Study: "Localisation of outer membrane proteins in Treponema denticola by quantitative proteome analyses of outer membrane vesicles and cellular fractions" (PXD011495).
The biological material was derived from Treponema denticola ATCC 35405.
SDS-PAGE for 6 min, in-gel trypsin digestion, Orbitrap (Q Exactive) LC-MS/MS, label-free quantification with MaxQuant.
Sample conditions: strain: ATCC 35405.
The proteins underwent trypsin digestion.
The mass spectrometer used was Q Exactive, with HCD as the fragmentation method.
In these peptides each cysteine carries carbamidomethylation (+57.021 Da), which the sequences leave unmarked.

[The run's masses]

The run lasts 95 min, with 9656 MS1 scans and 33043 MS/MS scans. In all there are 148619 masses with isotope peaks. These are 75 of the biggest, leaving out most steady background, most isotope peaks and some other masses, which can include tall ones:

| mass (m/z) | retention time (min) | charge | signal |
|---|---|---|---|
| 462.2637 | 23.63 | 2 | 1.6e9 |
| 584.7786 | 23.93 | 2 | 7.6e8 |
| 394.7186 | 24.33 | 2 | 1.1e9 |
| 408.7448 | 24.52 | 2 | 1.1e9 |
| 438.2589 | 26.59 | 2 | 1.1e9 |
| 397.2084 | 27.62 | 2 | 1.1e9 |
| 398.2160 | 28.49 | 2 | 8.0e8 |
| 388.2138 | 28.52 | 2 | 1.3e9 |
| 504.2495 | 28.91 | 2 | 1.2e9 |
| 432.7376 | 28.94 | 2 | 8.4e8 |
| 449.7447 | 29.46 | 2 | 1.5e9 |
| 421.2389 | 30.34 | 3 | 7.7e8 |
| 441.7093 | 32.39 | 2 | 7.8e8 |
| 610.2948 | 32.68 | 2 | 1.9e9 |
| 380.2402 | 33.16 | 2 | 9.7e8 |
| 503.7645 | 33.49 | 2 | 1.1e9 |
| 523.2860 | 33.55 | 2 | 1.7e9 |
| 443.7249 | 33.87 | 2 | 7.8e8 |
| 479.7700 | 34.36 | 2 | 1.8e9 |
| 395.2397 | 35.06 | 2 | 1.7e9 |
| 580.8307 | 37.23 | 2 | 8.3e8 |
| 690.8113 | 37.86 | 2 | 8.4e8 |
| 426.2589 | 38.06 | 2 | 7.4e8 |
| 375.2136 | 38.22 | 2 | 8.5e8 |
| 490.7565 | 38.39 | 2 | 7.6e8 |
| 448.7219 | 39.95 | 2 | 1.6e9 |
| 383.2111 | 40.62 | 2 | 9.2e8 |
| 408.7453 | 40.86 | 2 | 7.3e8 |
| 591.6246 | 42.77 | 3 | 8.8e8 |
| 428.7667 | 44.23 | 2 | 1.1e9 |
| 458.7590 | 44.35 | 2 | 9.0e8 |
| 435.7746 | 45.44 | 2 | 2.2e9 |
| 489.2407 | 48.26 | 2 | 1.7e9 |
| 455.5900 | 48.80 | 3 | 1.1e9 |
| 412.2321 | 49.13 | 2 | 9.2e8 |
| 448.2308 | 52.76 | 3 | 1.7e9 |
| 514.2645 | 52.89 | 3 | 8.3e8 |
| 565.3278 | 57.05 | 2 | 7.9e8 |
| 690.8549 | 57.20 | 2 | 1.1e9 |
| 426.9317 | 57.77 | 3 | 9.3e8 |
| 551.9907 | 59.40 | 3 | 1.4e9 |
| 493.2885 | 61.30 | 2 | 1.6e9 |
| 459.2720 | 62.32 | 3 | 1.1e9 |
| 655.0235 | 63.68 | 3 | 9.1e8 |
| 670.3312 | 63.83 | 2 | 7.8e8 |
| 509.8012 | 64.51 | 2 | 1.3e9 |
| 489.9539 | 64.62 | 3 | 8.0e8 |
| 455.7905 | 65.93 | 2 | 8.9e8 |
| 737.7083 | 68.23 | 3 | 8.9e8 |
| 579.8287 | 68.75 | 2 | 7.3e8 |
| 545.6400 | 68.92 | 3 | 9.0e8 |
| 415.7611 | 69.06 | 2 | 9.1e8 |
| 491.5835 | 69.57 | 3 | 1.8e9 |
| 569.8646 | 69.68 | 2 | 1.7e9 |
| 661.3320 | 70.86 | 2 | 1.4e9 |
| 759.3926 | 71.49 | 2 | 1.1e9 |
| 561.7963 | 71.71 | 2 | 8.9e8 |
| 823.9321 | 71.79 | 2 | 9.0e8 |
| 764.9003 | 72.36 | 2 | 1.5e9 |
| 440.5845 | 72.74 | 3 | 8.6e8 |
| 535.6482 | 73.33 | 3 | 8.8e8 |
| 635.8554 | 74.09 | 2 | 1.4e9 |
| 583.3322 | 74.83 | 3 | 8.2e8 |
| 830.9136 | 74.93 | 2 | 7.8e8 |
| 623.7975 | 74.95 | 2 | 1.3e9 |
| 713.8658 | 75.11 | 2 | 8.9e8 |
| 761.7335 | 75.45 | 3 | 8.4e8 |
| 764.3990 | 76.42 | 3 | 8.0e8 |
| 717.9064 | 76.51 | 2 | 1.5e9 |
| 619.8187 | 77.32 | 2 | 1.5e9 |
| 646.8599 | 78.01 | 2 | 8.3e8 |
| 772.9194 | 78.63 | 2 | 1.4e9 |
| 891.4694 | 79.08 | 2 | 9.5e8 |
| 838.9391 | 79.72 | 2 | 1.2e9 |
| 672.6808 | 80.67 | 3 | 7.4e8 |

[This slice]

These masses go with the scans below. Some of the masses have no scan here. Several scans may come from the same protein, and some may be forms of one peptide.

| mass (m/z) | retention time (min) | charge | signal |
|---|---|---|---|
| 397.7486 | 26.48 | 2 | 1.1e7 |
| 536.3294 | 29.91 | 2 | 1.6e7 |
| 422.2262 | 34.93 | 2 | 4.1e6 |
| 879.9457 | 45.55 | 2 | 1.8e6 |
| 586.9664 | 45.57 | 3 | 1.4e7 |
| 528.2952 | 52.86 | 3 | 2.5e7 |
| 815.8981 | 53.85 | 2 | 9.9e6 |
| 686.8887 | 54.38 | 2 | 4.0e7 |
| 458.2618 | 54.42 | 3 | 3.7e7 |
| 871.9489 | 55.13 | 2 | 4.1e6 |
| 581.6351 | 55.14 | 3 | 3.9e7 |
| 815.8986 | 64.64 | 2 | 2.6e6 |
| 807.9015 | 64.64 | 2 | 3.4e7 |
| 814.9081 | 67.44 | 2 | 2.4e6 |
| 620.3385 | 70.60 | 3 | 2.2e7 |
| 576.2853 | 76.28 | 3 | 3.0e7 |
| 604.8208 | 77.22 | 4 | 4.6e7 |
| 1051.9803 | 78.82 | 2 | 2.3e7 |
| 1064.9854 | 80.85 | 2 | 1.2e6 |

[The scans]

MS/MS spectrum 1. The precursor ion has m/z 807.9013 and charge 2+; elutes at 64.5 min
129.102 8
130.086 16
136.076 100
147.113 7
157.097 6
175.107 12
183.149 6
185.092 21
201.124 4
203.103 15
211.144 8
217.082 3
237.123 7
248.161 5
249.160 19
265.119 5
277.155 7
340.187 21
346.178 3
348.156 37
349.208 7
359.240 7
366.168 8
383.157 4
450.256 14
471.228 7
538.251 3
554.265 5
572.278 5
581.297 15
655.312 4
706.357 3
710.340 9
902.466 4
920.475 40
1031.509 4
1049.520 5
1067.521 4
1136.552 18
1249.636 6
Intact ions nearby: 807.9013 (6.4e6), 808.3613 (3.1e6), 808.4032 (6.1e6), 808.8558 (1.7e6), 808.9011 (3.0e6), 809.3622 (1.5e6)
Proposed sequence: TTYLSEPLEMTTTK
P(correct): 0.99
Protein: Long-chain-fatty-acid--CoA ligase, putative (TDE_0942, Q73P57)
Peaks accounted for: y1-H2O = 129.102, y1-NH3 = 130.086, imm. Y = 136.076, y1 = 147.113, a2 = 175.107, internal PL-CO = 183.149, b2-H2O = 185.092, internal LS = 201.124, b2 = 203.103, internal PL = 211.144, internal SE = 217.082, internal TY-CO = 237.123, y2 = 248.161, internal YL-CO = 249.160, internal TY = 265.119, internal YL = 277.155, internal EPL = 340.187, b3-H2O = 348.156, y3 = 349.208, b3 = 366.168, y4 = 450.256, internal PLEM = 471.228, internal PLEMT = 572.278, y5 = 581.297, y6 = 710.340, y8-H2O = 902.466, y8 = 920.475, y9-H2O = 1031.509, y9 = 1049.520, y10 = 1136.552, y11 = 1249.636

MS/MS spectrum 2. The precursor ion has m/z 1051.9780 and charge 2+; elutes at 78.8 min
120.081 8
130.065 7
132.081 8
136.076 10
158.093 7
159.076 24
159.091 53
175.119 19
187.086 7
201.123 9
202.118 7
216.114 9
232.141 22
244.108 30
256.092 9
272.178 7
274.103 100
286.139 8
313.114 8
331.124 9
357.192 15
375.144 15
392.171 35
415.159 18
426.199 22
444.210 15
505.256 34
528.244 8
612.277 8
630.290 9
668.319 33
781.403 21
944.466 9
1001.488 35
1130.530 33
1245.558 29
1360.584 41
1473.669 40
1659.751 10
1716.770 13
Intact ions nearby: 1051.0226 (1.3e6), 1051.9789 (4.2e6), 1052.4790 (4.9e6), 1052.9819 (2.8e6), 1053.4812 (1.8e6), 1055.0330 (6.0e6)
Proposed sequence: TGDLGWLDDEGYLYLCGR
P(correct): 0.99
Protein: Long-chain-fatty-acid--CoA ligase, putative (TDE_0942, Q73P57)
Peaks accounted for: imm. Y = 136.076, y1-NH3 = 158.093, b2 = 159.076, imm. W = 159.091, y1 = 175.119, internal GW-CO = 216.114, y2 = 232.141, internal GW = 244.108, b3-H2O = 256.092, b3 = 274.103, internal GDL = 286.139, internal LGW = 357.192, y3-NH3 = 375.144, y3 = 392.171, b5-H2O = 426.199, b5 = 444.210, y4 = 505.256, b6-H2O = 612.277, b6 = 630.290, y5 = 668.319, y6 = 781.403, y7 = 944.466, y8 = 1001.488, y9 = 1130.530, y10 = 1245.558, y11 = 1360.584, y12 = 1473.669, y13 = 1659.751, y14 = 1716.770

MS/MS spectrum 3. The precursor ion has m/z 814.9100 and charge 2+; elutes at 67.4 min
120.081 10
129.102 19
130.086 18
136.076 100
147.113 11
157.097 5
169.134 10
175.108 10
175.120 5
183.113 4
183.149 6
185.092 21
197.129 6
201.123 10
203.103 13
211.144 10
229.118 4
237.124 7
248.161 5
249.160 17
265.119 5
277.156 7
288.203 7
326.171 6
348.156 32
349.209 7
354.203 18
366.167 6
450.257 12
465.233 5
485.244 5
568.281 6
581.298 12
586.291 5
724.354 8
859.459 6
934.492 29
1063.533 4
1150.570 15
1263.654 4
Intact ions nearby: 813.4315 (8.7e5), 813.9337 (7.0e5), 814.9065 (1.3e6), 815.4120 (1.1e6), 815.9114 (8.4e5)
Against scan 1, the neutral mass is about 14.02 Da heavier. Recurring here: scan 1's b2, b3, y1, y2, y3, y4 and y5. Moved by the same mass: that scan's y6 to 724.354, y8 to 934.492, y9 to 1063.533, y10 to 1150.570, y11 to 1263.654.
Proposed sequence: TTYLSEPLE[Methyl]MTTTK
P(correct): 0.90
Protein: Long-chain-fatty-acid--CoA ligase, putative (TDE_0942, Q73P57)
Peaks accounted for: y1-H2O = 129.102, y1-NH3 = 130.086, imm. Y = 136.076, y1 = 147.113, a2 = 175.108, internal LS-H2O = 183.113, internal PL-CO = 183.149, b2-H2O = 185.092, internal LS = 201.123, b2 = 203.103, internal PL = 211.144, internal TY-CO = 237.124, y2 = 248.161, internal YL-CO = 249.160, internal TY = 265.119, internal YL = 277.156, b3-H2O = 348.156, y3 = 349.209, internal PLE[Methyl] = 354.203, b3 = 366.167, y4 = 450.257, internal TYLS = 465.233, internal PLE[Methyl]M = 485.244, y5 = 581.298, internal PLE[Methyl]MT = 586.291, y6 = 724.354, y8 = 934.492, y9 = 1063.533, y10 = 1150.570, y11 = 1263.654

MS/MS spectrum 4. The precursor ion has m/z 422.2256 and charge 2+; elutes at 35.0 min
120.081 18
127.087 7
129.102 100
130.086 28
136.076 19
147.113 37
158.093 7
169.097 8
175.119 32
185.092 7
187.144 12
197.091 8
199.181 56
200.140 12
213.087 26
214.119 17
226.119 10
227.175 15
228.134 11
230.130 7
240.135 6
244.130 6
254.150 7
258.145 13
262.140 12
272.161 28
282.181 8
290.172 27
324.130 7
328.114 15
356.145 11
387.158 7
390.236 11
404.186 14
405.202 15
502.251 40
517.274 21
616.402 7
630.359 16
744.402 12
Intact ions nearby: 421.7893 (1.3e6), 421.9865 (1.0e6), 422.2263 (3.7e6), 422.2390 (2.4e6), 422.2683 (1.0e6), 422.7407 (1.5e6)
Proposed sequence: ILDPDE[Methyl]K
P(correct): 0.90
Protein: Long-chain-fatty-acid--CoA ligase, putative (TDE_0942, Q73P57)
Peaks accounted for: y1-H2O = 129.102, y1-NH3 = 130.086, y1 = 147.113, a2 = 199.181, b2 = 227.175, y2-H2O = 272.161, y2 = 290.172, internal DPD = 328.114, internal PDE[Methyl] = 356.145, y3 = 405.202, y4 = 502.251

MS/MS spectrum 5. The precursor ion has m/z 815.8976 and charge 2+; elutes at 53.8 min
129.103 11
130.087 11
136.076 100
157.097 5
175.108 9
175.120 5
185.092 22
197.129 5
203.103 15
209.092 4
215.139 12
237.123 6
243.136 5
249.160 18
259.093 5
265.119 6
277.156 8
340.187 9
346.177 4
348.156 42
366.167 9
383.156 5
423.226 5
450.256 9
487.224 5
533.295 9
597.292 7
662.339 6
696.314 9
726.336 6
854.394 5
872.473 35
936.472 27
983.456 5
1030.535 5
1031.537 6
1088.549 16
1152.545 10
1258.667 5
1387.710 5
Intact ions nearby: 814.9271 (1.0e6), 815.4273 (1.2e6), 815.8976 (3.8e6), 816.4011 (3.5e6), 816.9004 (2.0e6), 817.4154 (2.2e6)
Compared with scan 1, the neutral mass is about 15.99 Da heavier. Shared peaks include scan 1's b2, b3 and y4. Moved by the same mass: that scan's y5 to 597.292, y6 to 726.336, y8 to 936.472, y10 to 1152.545.
Proposed sequence: TTYLSEPLEM[Oxidation]TTTK
P(correct): 0.99
Protein: Long-chain-fatty-acid--CoA ligase, putative (TDE_0942, Q73P57)
Peaks accounted for: y1-H2O = 129.103, y1-NH3 = 130.087, imm. Y = 136.076, a2 = 175.108, b2-H2O = 185.092, b2 = 203.103, internal LE-CO = 215.139, internal TY-CO = 237.123, internal LE = 243.136, internal YL-CO = 249.160, internal TY = 265.119, internal YL = 277.156, internal EPL = 340.187, b3-H2O = 348.156, b3 = 366.167, y4 = 450.256, internal PLEM[Oxidation] = 487.224, y5-CH4SO = 533.295, y5 = 597.292, y6-CH4SO = 662.339, y6 = 726.336, y8-CH4SO = 872.473, y8 = 936.472, y10-CH4SO = 1088.549, y10 = 1152.545

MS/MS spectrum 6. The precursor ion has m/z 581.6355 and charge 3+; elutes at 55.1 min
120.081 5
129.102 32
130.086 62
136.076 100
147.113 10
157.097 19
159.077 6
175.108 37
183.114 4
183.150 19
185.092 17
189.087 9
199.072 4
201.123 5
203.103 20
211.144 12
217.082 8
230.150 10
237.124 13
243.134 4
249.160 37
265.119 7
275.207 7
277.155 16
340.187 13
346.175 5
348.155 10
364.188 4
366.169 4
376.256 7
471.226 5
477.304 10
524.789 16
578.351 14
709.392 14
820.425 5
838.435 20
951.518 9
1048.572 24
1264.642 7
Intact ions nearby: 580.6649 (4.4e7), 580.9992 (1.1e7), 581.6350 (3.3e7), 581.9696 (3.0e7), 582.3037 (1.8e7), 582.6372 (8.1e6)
Relative to scan 1, this peptide measures about 128.10 Da heavier. Shared peaks include scan 1's b2, b3 and y1. Shifted by that mass: that scan's y2 to 376.256 (y3 here), y3 to 477.304 (y4 here), y4 to 578.351 (y5 here), y5 to 709.392 (y6 here), y6 to 838.435 (y7 here).
Proposed sequence: TTYLSEPLEMTTTKK
P(correct): 0.99
Protein: Long-chain-fatty-acid--CoA ligase, putative (TDE_0942, Q73P57)
Peaks accounted for: y1-H2O = 129.102, y1-NH3 = 130.086, imm. Y = 136.076, y1 = 147.113, a2 = 175.108, internal LS-H2O = 183.114, internal PL-CO = 183.150, b2-H2O = 185.092, internal SE-CO = 189.087, internal SE-H2O = 199.072, internal LS = 201.123, b2 = 203.103, internal PL = 211.144, internal SE = 217.082, y4-H2O 2+ = 230.150, internal TY-CO = 237.124, internal LE = 243.134, internal YL-CO = 249.160, internal TY = 265.119, y2 = 275.207, internal YL = 277.155, internal EPL = 340.187, internal YLS-H2O = 346.175, b3-H2O = 348.155, internal YLS = 364.188, b3 = 366.169, y3 = 376.256, internal PLEM = 471.226, y4 = 477.304, y9 2+ = 524.789, y5 = 578.351, y6 = 709.392, y7-H2O = 820.425, y7 = 838.435, y8 = 951.518, y9 = 1048.572, y11 = 1264.642

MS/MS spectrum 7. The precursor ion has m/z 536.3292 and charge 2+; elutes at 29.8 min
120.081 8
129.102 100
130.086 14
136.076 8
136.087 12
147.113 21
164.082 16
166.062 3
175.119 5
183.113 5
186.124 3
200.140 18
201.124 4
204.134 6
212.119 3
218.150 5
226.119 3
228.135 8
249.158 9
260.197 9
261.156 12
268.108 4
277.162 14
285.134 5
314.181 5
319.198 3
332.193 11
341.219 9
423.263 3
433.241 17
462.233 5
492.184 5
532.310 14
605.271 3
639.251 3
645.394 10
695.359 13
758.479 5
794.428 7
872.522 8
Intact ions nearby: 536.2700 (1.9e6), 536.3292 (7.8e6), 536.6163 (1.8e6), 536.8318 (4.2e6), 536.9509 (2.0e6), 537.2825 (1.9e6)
Proposed sequence: AKNLIVTAGGK
P(correct): 0.99
Protein: Long-chain-fatty-acid--CoA ligase, putative (TDE_0942, Q73P57)
Peaks accounted for: y1-H2O = 129.102, y1-NH3 = 130.086, y1 = 147.113, b2-NH3 = 183.113, y2-H2O = 186.124, b2 = 200.140, y2 = 204.134, y3 = 261.156, b3 = 314.181, y4 = 332.193, internal NLI = 341.219, y5 = 433.241, y6 = 532.310, y7 = 645.394, y8 = 758.479, y9 = 872.522

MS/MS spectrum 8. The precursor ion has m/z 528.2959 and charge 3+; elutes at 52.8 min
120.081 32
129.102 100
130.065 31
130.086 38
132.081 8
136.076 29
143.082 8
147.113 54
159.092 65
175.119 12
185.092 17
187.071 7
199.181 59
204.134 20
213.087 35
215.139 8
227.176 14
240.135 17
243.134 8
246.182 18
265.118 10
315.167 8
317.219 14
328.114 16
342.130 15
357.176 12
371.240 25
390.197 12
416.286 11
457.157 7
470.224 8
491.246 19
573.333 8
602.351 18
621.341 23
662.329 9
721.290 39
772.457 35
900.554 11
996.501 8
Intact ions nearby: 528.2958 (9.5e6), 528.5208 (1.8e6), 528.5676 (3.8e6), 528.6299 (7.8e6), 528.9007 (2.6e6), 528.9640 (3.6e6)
Proposed sequence: ILDPDEKGIGEVAVK
P(correct): 0.99
Protein: Long-chain-fatty-acid--CoA ligase, putative (TDE_0942, Q73P57)
Peaks accounted for: y1-H2O = 129.102, y1-NH3 = 130.086, y1 = 147.113, a2 = 199.181, b2 = 227.176, y2 = 246.182, internal EKG = 315.167, y3 = 317.219, internal DPD = 328.114, internal PDE = 342.130, internal GIGE = 357.176, y4 = 416.286, internal DPDE = 457.157, internal PDEK = 470.224, y6 = 602.351, y12 2+ = 621.341, y8 = 772.457, y9 = 900.554

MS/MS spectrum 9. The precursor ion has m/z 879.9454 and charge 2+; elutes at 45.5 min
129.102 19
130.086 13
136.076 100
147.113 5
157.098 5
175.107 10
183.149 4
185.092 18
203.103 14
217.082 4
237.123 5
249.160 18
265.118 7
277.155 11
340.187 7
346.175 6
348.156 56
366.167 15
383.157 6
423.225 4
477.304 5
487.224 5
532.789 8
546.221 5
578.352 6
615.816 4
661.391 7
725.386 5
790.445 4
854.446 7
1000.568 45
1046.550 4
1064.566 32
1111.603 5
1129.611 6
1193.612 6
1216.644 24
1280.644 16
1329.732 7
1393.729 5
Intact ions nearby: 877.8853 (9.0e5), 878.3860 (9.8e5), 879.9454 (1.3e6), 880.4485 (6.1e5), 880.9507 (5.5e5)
Compared with scan 6, the neutral mass is about 15.99 Da heavier. Shared peaks include scan 6's b2, b3, y1, y4 and y5. Moved by the same mass, divided by the ion's charge: that scan's y6 to 725.386, y9 to 1064.566, y9 2+ to 532.789, y11 to 1280.644.
Proposed sequence: TTYLSEPLEM[Oxidation]TTTKK
P(correct): 0.99
Protein: Long-chain-fatty-acid--CoA ligase, putative (TDE_0942, Q73P57)
Peaks accounted for: y1-H2O = 129.102, y1-NH3 = 130.086, imm. Y = 136.076, y1 = 147.113, a2 = 175.107, b2-H2O = 185.092, b2 = 203.103, internal SE = 217.082, internal TY-CO = 237.123, internal YL-CO = 249.160, internal TY = 265.118, internal YL = 277.155, internal EPL = 340.187, b3-H2O = 348.156, b3 = 366.167, y4 = 477.304, internal PLEM[Oxidation] = 487.224, y9 2+ = 532.789, y5 = 578.352, y6-CH4SO = 661.391, y6 = 725.386, y9-CH4SO = 1000.568, y9-H2O = 1046.550, y9 = 1064.566, y10-CH4SO = 1129.611, y10 = 1193.612, y11-CH4SO = 1216.644, y11 = 1280.644, y12-CH4SO = 1329.732, y12 = 1393.729

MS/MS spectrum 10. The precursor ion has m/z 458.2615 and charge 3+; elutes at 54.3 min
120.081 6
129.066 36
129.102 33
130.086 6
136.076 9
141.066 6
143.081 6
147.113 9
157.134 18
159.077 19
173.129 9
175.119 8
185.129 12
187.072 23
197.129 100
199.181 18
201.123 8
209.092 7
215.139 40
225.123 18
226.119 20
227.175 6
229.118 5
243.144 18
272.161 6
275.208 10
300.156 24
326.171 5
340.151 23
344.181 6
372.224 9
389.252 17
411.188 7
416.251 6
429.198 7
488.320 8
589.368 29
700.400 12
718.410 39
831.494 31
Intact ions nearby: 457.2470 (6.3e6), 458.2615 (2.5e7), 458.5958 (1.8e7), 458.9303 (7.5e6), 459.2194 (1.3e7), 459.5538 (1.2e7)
Proposed sequence: EIDAIIETVNKK
P(correct): 0.99
Protein: Long-chain-fatty-acid--CoA ligase, putative (TDE_0942, Q73P57)
Peaks accounted for: y1-H2O = 129.102, y1-NH3 = 130.086, y1 = 147.113, internal AI-CO = 157.134, internal DA-CO = 159.077, internal TV-CO = 173.129, internal AI = 185.129, internal DA = 187.072, internal II-CO = 199.181, internal TV = 201.123, a2 = 215.139, b2-H2O = 225.123, internal II = 227.175, internal ID = 229.118, internal NK = 243.144, y2 = 275.208, internal IDA = 300.156, internal IET-H2O = 326.171, b3-H2O = 340.151, internal IET = 344.181, y3-NH3 = 372.224, y3 = 389.252, b4-H2O = 411.188, y7 2+ = 416.251, b4 = 429.198, y4 = 488.320, y5 = 589.368, y6-H2O = 700.400, y6 = 718.410, y7 = 831.494

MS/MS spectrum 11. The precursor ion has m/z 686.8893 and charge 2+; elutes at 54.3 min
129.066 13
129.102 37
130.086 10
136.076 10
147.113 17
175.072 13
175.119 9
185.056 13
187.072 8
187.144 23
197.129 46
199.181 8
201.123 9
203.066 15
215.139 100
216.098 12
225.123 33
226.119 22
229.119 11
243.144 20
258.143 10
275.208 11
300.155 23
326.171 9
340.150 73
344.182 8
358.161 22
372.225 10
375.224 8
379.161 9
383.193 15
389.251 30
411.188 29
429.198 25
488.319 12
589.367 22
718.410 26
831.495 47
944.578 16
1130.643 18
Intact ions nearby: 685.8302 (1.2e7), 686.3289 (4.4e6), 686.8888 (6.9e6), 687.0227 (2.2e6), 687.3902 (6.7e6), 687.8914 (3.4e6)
The same neutral mass as scan 10, in a different charge state and at about the same time. Recurring here: scan 10's b4, y1, y2, y3, y4, y5, y6 and y7.
Proposed sequence: EIDAIIETVNKK
P(correct): 0.99
Protein: Long-chain-fatty-acid--CoA ligase, putative (TDE_0942, Q73P57)
Peaks accounted for: y1-H2O = 129.102, y1-NH3 = 130.086, y1 = 147.113, internal DA = 187.072, internal TV = 201.123, a2 = 215.139, b2-H2O = 225.123, internal ID = 229.119, internal NK = 243.144, y2 = 275.208, internal IDA = 300.155, internal IET-H2O = 326.171, b3-H2O = 340.150, internal IET = 344.182, b3 = 358.161, y3-NH3 = 372.225, y3 = 389.251, b4-H2O = 411.188, b4 = 429.198, y4 = 488.319, y5 = 589.367, y6 = 718.410, y7 = 831.495, y8 = 944.578, y10 = 1130.643

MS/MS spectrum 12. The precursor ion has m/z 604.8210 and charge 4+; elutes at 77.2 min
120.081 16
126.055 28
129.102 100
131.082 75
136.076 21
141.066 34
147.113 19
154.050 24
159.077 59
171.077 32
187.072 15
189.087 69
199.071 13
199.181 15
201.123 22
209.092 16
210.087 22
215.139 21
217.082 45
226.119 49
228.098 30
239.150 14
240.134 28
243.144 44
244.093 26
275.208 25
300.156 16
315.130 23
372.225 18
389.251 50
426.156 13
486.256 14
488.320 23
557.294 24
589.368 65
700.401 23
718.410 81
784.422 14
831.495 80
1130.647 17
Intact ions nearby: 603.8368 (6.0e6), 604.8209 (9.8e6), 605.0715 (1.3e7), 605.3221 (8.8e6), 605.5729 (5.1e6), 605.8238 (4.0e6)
Against scan 11, this peptide measures about 1043.49 Da heavier. The peaks in common include that scan's y1, y2, y3, y4, y5, y6, y7 and y10.
Proposed sequence: GTSEGDAAVQKEIDAIIETVNKK
P(correct): 0.90
Protein: Long-chain-fatty-acid--CoA ligase, putative (TDE_0942, Q73P57)
Peaks accounted for: y1-H2O = 129.102, a2 = 131.082, b2-H2O = 141.066, y1 = 147.113, b2 = 159.077, internal TS-H2O = 171.077, internal EG = 187.072, internal TS = 189.087, internal SE-H2O = 199.071, internal TV = 201.123, internal SE = 217.082, b3-H2O = 228.098, internal NK = 243.144, internal GDA = 244.093, y2 = 275.208, internal IDA = 300.156, internal GDAA = 315.130, y3-NH3 = 372.225, y3 = 389.251, internal KEID = 486.256, y4 = 488.320, y5 = 589.368, y6-H2O = 700.401, y6 = 718.410, y7 = 831.495, y10 = 1130.647

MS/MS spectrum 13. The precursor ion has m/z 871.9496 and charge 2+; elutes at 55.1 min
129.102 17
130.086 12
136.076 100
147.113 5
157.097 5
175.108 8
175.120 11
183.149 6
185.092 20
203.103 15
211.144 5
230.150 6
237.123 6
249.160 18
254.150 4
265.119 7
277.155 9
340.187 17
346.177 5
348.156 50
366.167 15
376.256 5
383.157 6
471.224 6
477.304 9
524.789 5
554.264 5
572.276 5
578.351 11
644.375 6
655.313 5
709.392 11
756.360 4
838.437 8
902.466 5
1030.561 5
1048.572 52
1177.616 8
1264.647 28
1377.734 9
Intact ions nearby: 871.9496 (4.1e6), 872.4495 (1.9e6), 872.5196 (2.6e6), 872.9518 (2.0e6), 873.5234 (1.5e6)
The same neutral mass as scan 6, in a different charge state and at about the same time. The peaks in common include scan 6's y3, y4, y5, y6, y7, y9, y9 2+ and y11.
Proposed sequence: TTYLSEPLEMTTTKK
P(correct): 0.99
Protein: Long-chain-fatty-acid--CoA ligase, putative (TDE_0942, Q73P57)
Peaks accounted for: y1-H2O = 129.102, y1-NH3 = 130.086, imm. Y = 136.076, y1 = 147.113, a2 = 175.108, internal PL-CO = 183.149, b2-H2O = 185.092, b2 = 203.103, internal PL = 211.144, internal TK = 230.150, internal TY-CO = 237.123, internal YL-CO = 249.160, internal TY = 265.119, internal YL = 277.155, internal EPL = 340.187, b3-H2O = 348.156, b3 = 366.167, y3 = 376.256, internal PLEM = 471.224, y4 = 477.304, y9 2+ = 524.789, internal PLEMT = 572.276, y5 = 578.351, y6 = 709.392, y7 = 838.437, y9-H2O = 1030.561, y9 = 1048.572, y10 = 1177.616, y11 = 1264.647, y12 = 1377.734

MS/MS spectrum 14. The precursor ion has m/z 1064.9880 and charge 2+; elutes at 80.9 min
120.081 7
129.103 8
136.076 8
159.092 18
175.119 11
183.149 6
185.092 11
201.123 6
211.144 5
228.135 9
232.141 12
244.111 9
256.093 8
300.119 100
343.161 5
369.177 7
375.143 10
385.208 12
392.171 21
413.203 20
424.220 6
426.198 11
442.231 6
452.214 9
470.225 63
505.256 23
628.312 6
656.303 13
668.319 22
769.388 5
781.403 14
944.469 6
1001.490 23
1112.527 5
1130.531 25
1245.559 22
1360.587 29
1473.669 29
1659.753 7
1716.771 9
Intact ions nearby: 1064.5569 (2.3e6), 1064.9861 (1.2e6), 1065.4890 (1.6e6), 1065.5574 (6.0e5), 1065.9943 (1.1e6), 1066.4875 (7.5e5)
Relative to scan 2, the neutral mass is about 26.02 Da heavier. Shared peaks include scan 2's y7, y8, y9, y10, y11, y12, y13 and y14. Moved by the same mass: that scan's b2 to 185.092, b3 to 300.119, b5 to 470.225, b6 to 656.303.
Proposed sequence: [Delta:H(2)C(2)]-TGDLGWLDDEGYLYLCGR
P(correct): 0.85
Competing matches: something else, probability 0.15
Protein: Long-chain-fatty-acid--CoA ligase, putative (TDE_0942, Q73P57)
Peaks accounted for: imm. Y = 136.076, imm. W = 159.092, y1 = 175.119, b2 = 185.092, y2 = 232.141, b3 = 300.119, internal GDLG = 343.161, y3-NH3 = 375.143, a4 = 385.208, y3 = 392.171, b4 = 413.203, a5 = 442.231, b5-H2O = 452.214, b5 = 470.225, y4 = 505.256, a6 = 628.312, b6 = 656.303, y5 = 668.319, b7 = 769.388, y6 = 781.403, y7 = 944.469, y8 = 1001.490, y9-H2O = 1112.527, y9 = 1130.531, y10 = 1245.559, y11 = 1360.587, y12 = 1473.669, y13 = 1659.753, y14 = 1716.771

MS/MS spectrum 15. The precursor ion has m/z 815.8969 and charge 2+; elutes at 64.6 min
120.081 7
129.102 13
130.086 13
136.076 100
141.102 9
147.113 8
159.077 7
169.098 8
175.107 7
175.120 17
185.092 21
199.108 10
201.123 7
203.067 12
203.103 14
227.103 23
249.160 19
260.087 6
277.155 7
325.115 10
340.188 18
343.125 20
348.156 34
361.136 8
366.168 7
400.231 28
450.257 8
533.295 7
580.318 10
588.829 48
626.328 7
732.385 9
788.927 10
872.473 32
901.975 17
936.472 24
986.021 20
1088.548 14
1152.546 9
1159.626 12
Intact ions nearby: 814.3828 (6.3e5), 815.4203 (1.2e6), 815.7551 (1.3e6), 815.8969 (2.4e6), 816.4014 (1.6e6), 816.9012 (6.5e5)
The same precursor as scan 5, but 11 min later. Recurring here: scan 5's b2, b3, y4, y8 and y10.
Proposed sequence: TTYLSEPLEM[Oxidation]TTTK
P(correct): 0.90
Protein: Long-chain-fatty-acid--CoA ligase, putative (TDE_0942, Q73P57)
Peaks accounted for: y1-H2O = 129.102, y1-NH3 = 130.086, imm. Y = 136.076, y1 = 147.113, a2 = 175.107, b2-H2O = 185.092, b2 = 203.103, internal EPL = 340.188, b3-H2O = 348.156, b3 = 366.168, y4 = 450.257, y5-CH4SO = 533.295, y8-CH4SO = 872.473, y8 = 936.472, y10-CH4SO = 1088.548, y10 = 1152.546

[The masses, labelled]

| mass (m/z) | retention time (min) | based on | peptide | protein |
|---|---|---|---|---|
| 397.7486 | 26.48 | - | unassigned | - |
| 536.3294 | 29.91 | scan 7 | AKNLIVTAGGK | Long-chain-fatty-acid--CoA ligase, putative (Q73P57) |
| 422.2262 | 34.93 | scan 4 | ILDPDE[Methyl]K | Long-chain-fatty-acid--CoA ligase, putative (Q73P57) |
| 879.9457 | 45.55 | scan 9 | TTYLSEPLEM[Oxidation]TTTKK | Long-chain-fatty-acid--CoA ligase, putative (Q73P57) |
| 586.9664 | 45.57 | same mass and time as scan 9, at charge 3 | TTYLSEPLEM[Oxidation]TTTKK | Long-chain-fatty-acid--CoA ligase, putative (Q73P57) |
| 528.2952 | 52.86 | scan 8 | ILDPDEKGIGEVAVK | Long-chain-fatty-acid--CoA ligase, putative (Q73P57) |
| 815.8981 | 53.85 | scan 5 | TTYLSEPLEM[Oxidation]TTTK | Long-chain-fatty-acid--CoA ligase, putative (Q73P57) |
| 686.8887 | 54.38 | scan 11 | EIDAIIETVNKK | Long-chain-fatty-acid--CoA ligase, putative (Q73P57) |
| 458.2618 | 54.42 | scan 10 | EIDAIIETVNKK | Long-chain-fatty-acid--CoA ligase, putative (Q73P57) |
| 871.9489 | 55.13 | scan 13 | TTYLSEPLEMTTTKK | Long-chain-fatty-acid--CoA ligase, putative (Q73P57) |
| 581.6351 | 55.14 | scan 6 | TTYLSEPLEMTTTKK | Long-chain-fatty-acid--CoA ligase, putative (Q73P57) |
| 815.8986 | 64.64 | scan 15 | TTYLSEPLEM[Oxidation]TTTK | Long-chain-fatty-acid--CoA ligase, putative (Q73P57) |
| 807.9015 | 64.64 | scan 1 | TTYLSEPLEMTTTK | Long-chain-fatty-acid--CoA ligase, putative (Q73P57) |
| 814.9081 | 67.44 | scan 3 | TTYLSEPLE[Methyl]MTTTK | Long-chain-fatty-acid--CoA ligase, putative (Q73P57) |
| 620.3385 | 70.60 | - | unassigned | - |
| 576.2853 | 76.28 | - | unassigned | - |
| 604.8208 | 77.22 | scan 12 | GTSEGDAAVQKEIDAIIETVNKK | Long-chain-fatty-acid--CoA ligase, putative (Q73P57) |
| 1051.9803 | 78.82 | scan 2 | TGDLGWLDDEGYLYLCGR | Long-chain-fatty-acid--CoA ligase, putative (Q73P57) |
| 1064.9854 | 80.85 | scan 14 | [Delta:H(2)C(2)]-TGDLGWLDDEGYLYLCGR | Long-chain-fatty-acid--CoA ligase, putative (Q73P57) |

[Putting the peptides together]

- Scans 1, 2, 3, 4, 5, 6, 7, 8, 9, 10, 11, 12, 13, 14 and 15: 8 peptides of Long-chain-fatty-acid--CoA ligase, putative (TDE_0942, Q73P57). These scans cover residues 401-415, 442-470, 523-545 and 555-569 of its 575 residues.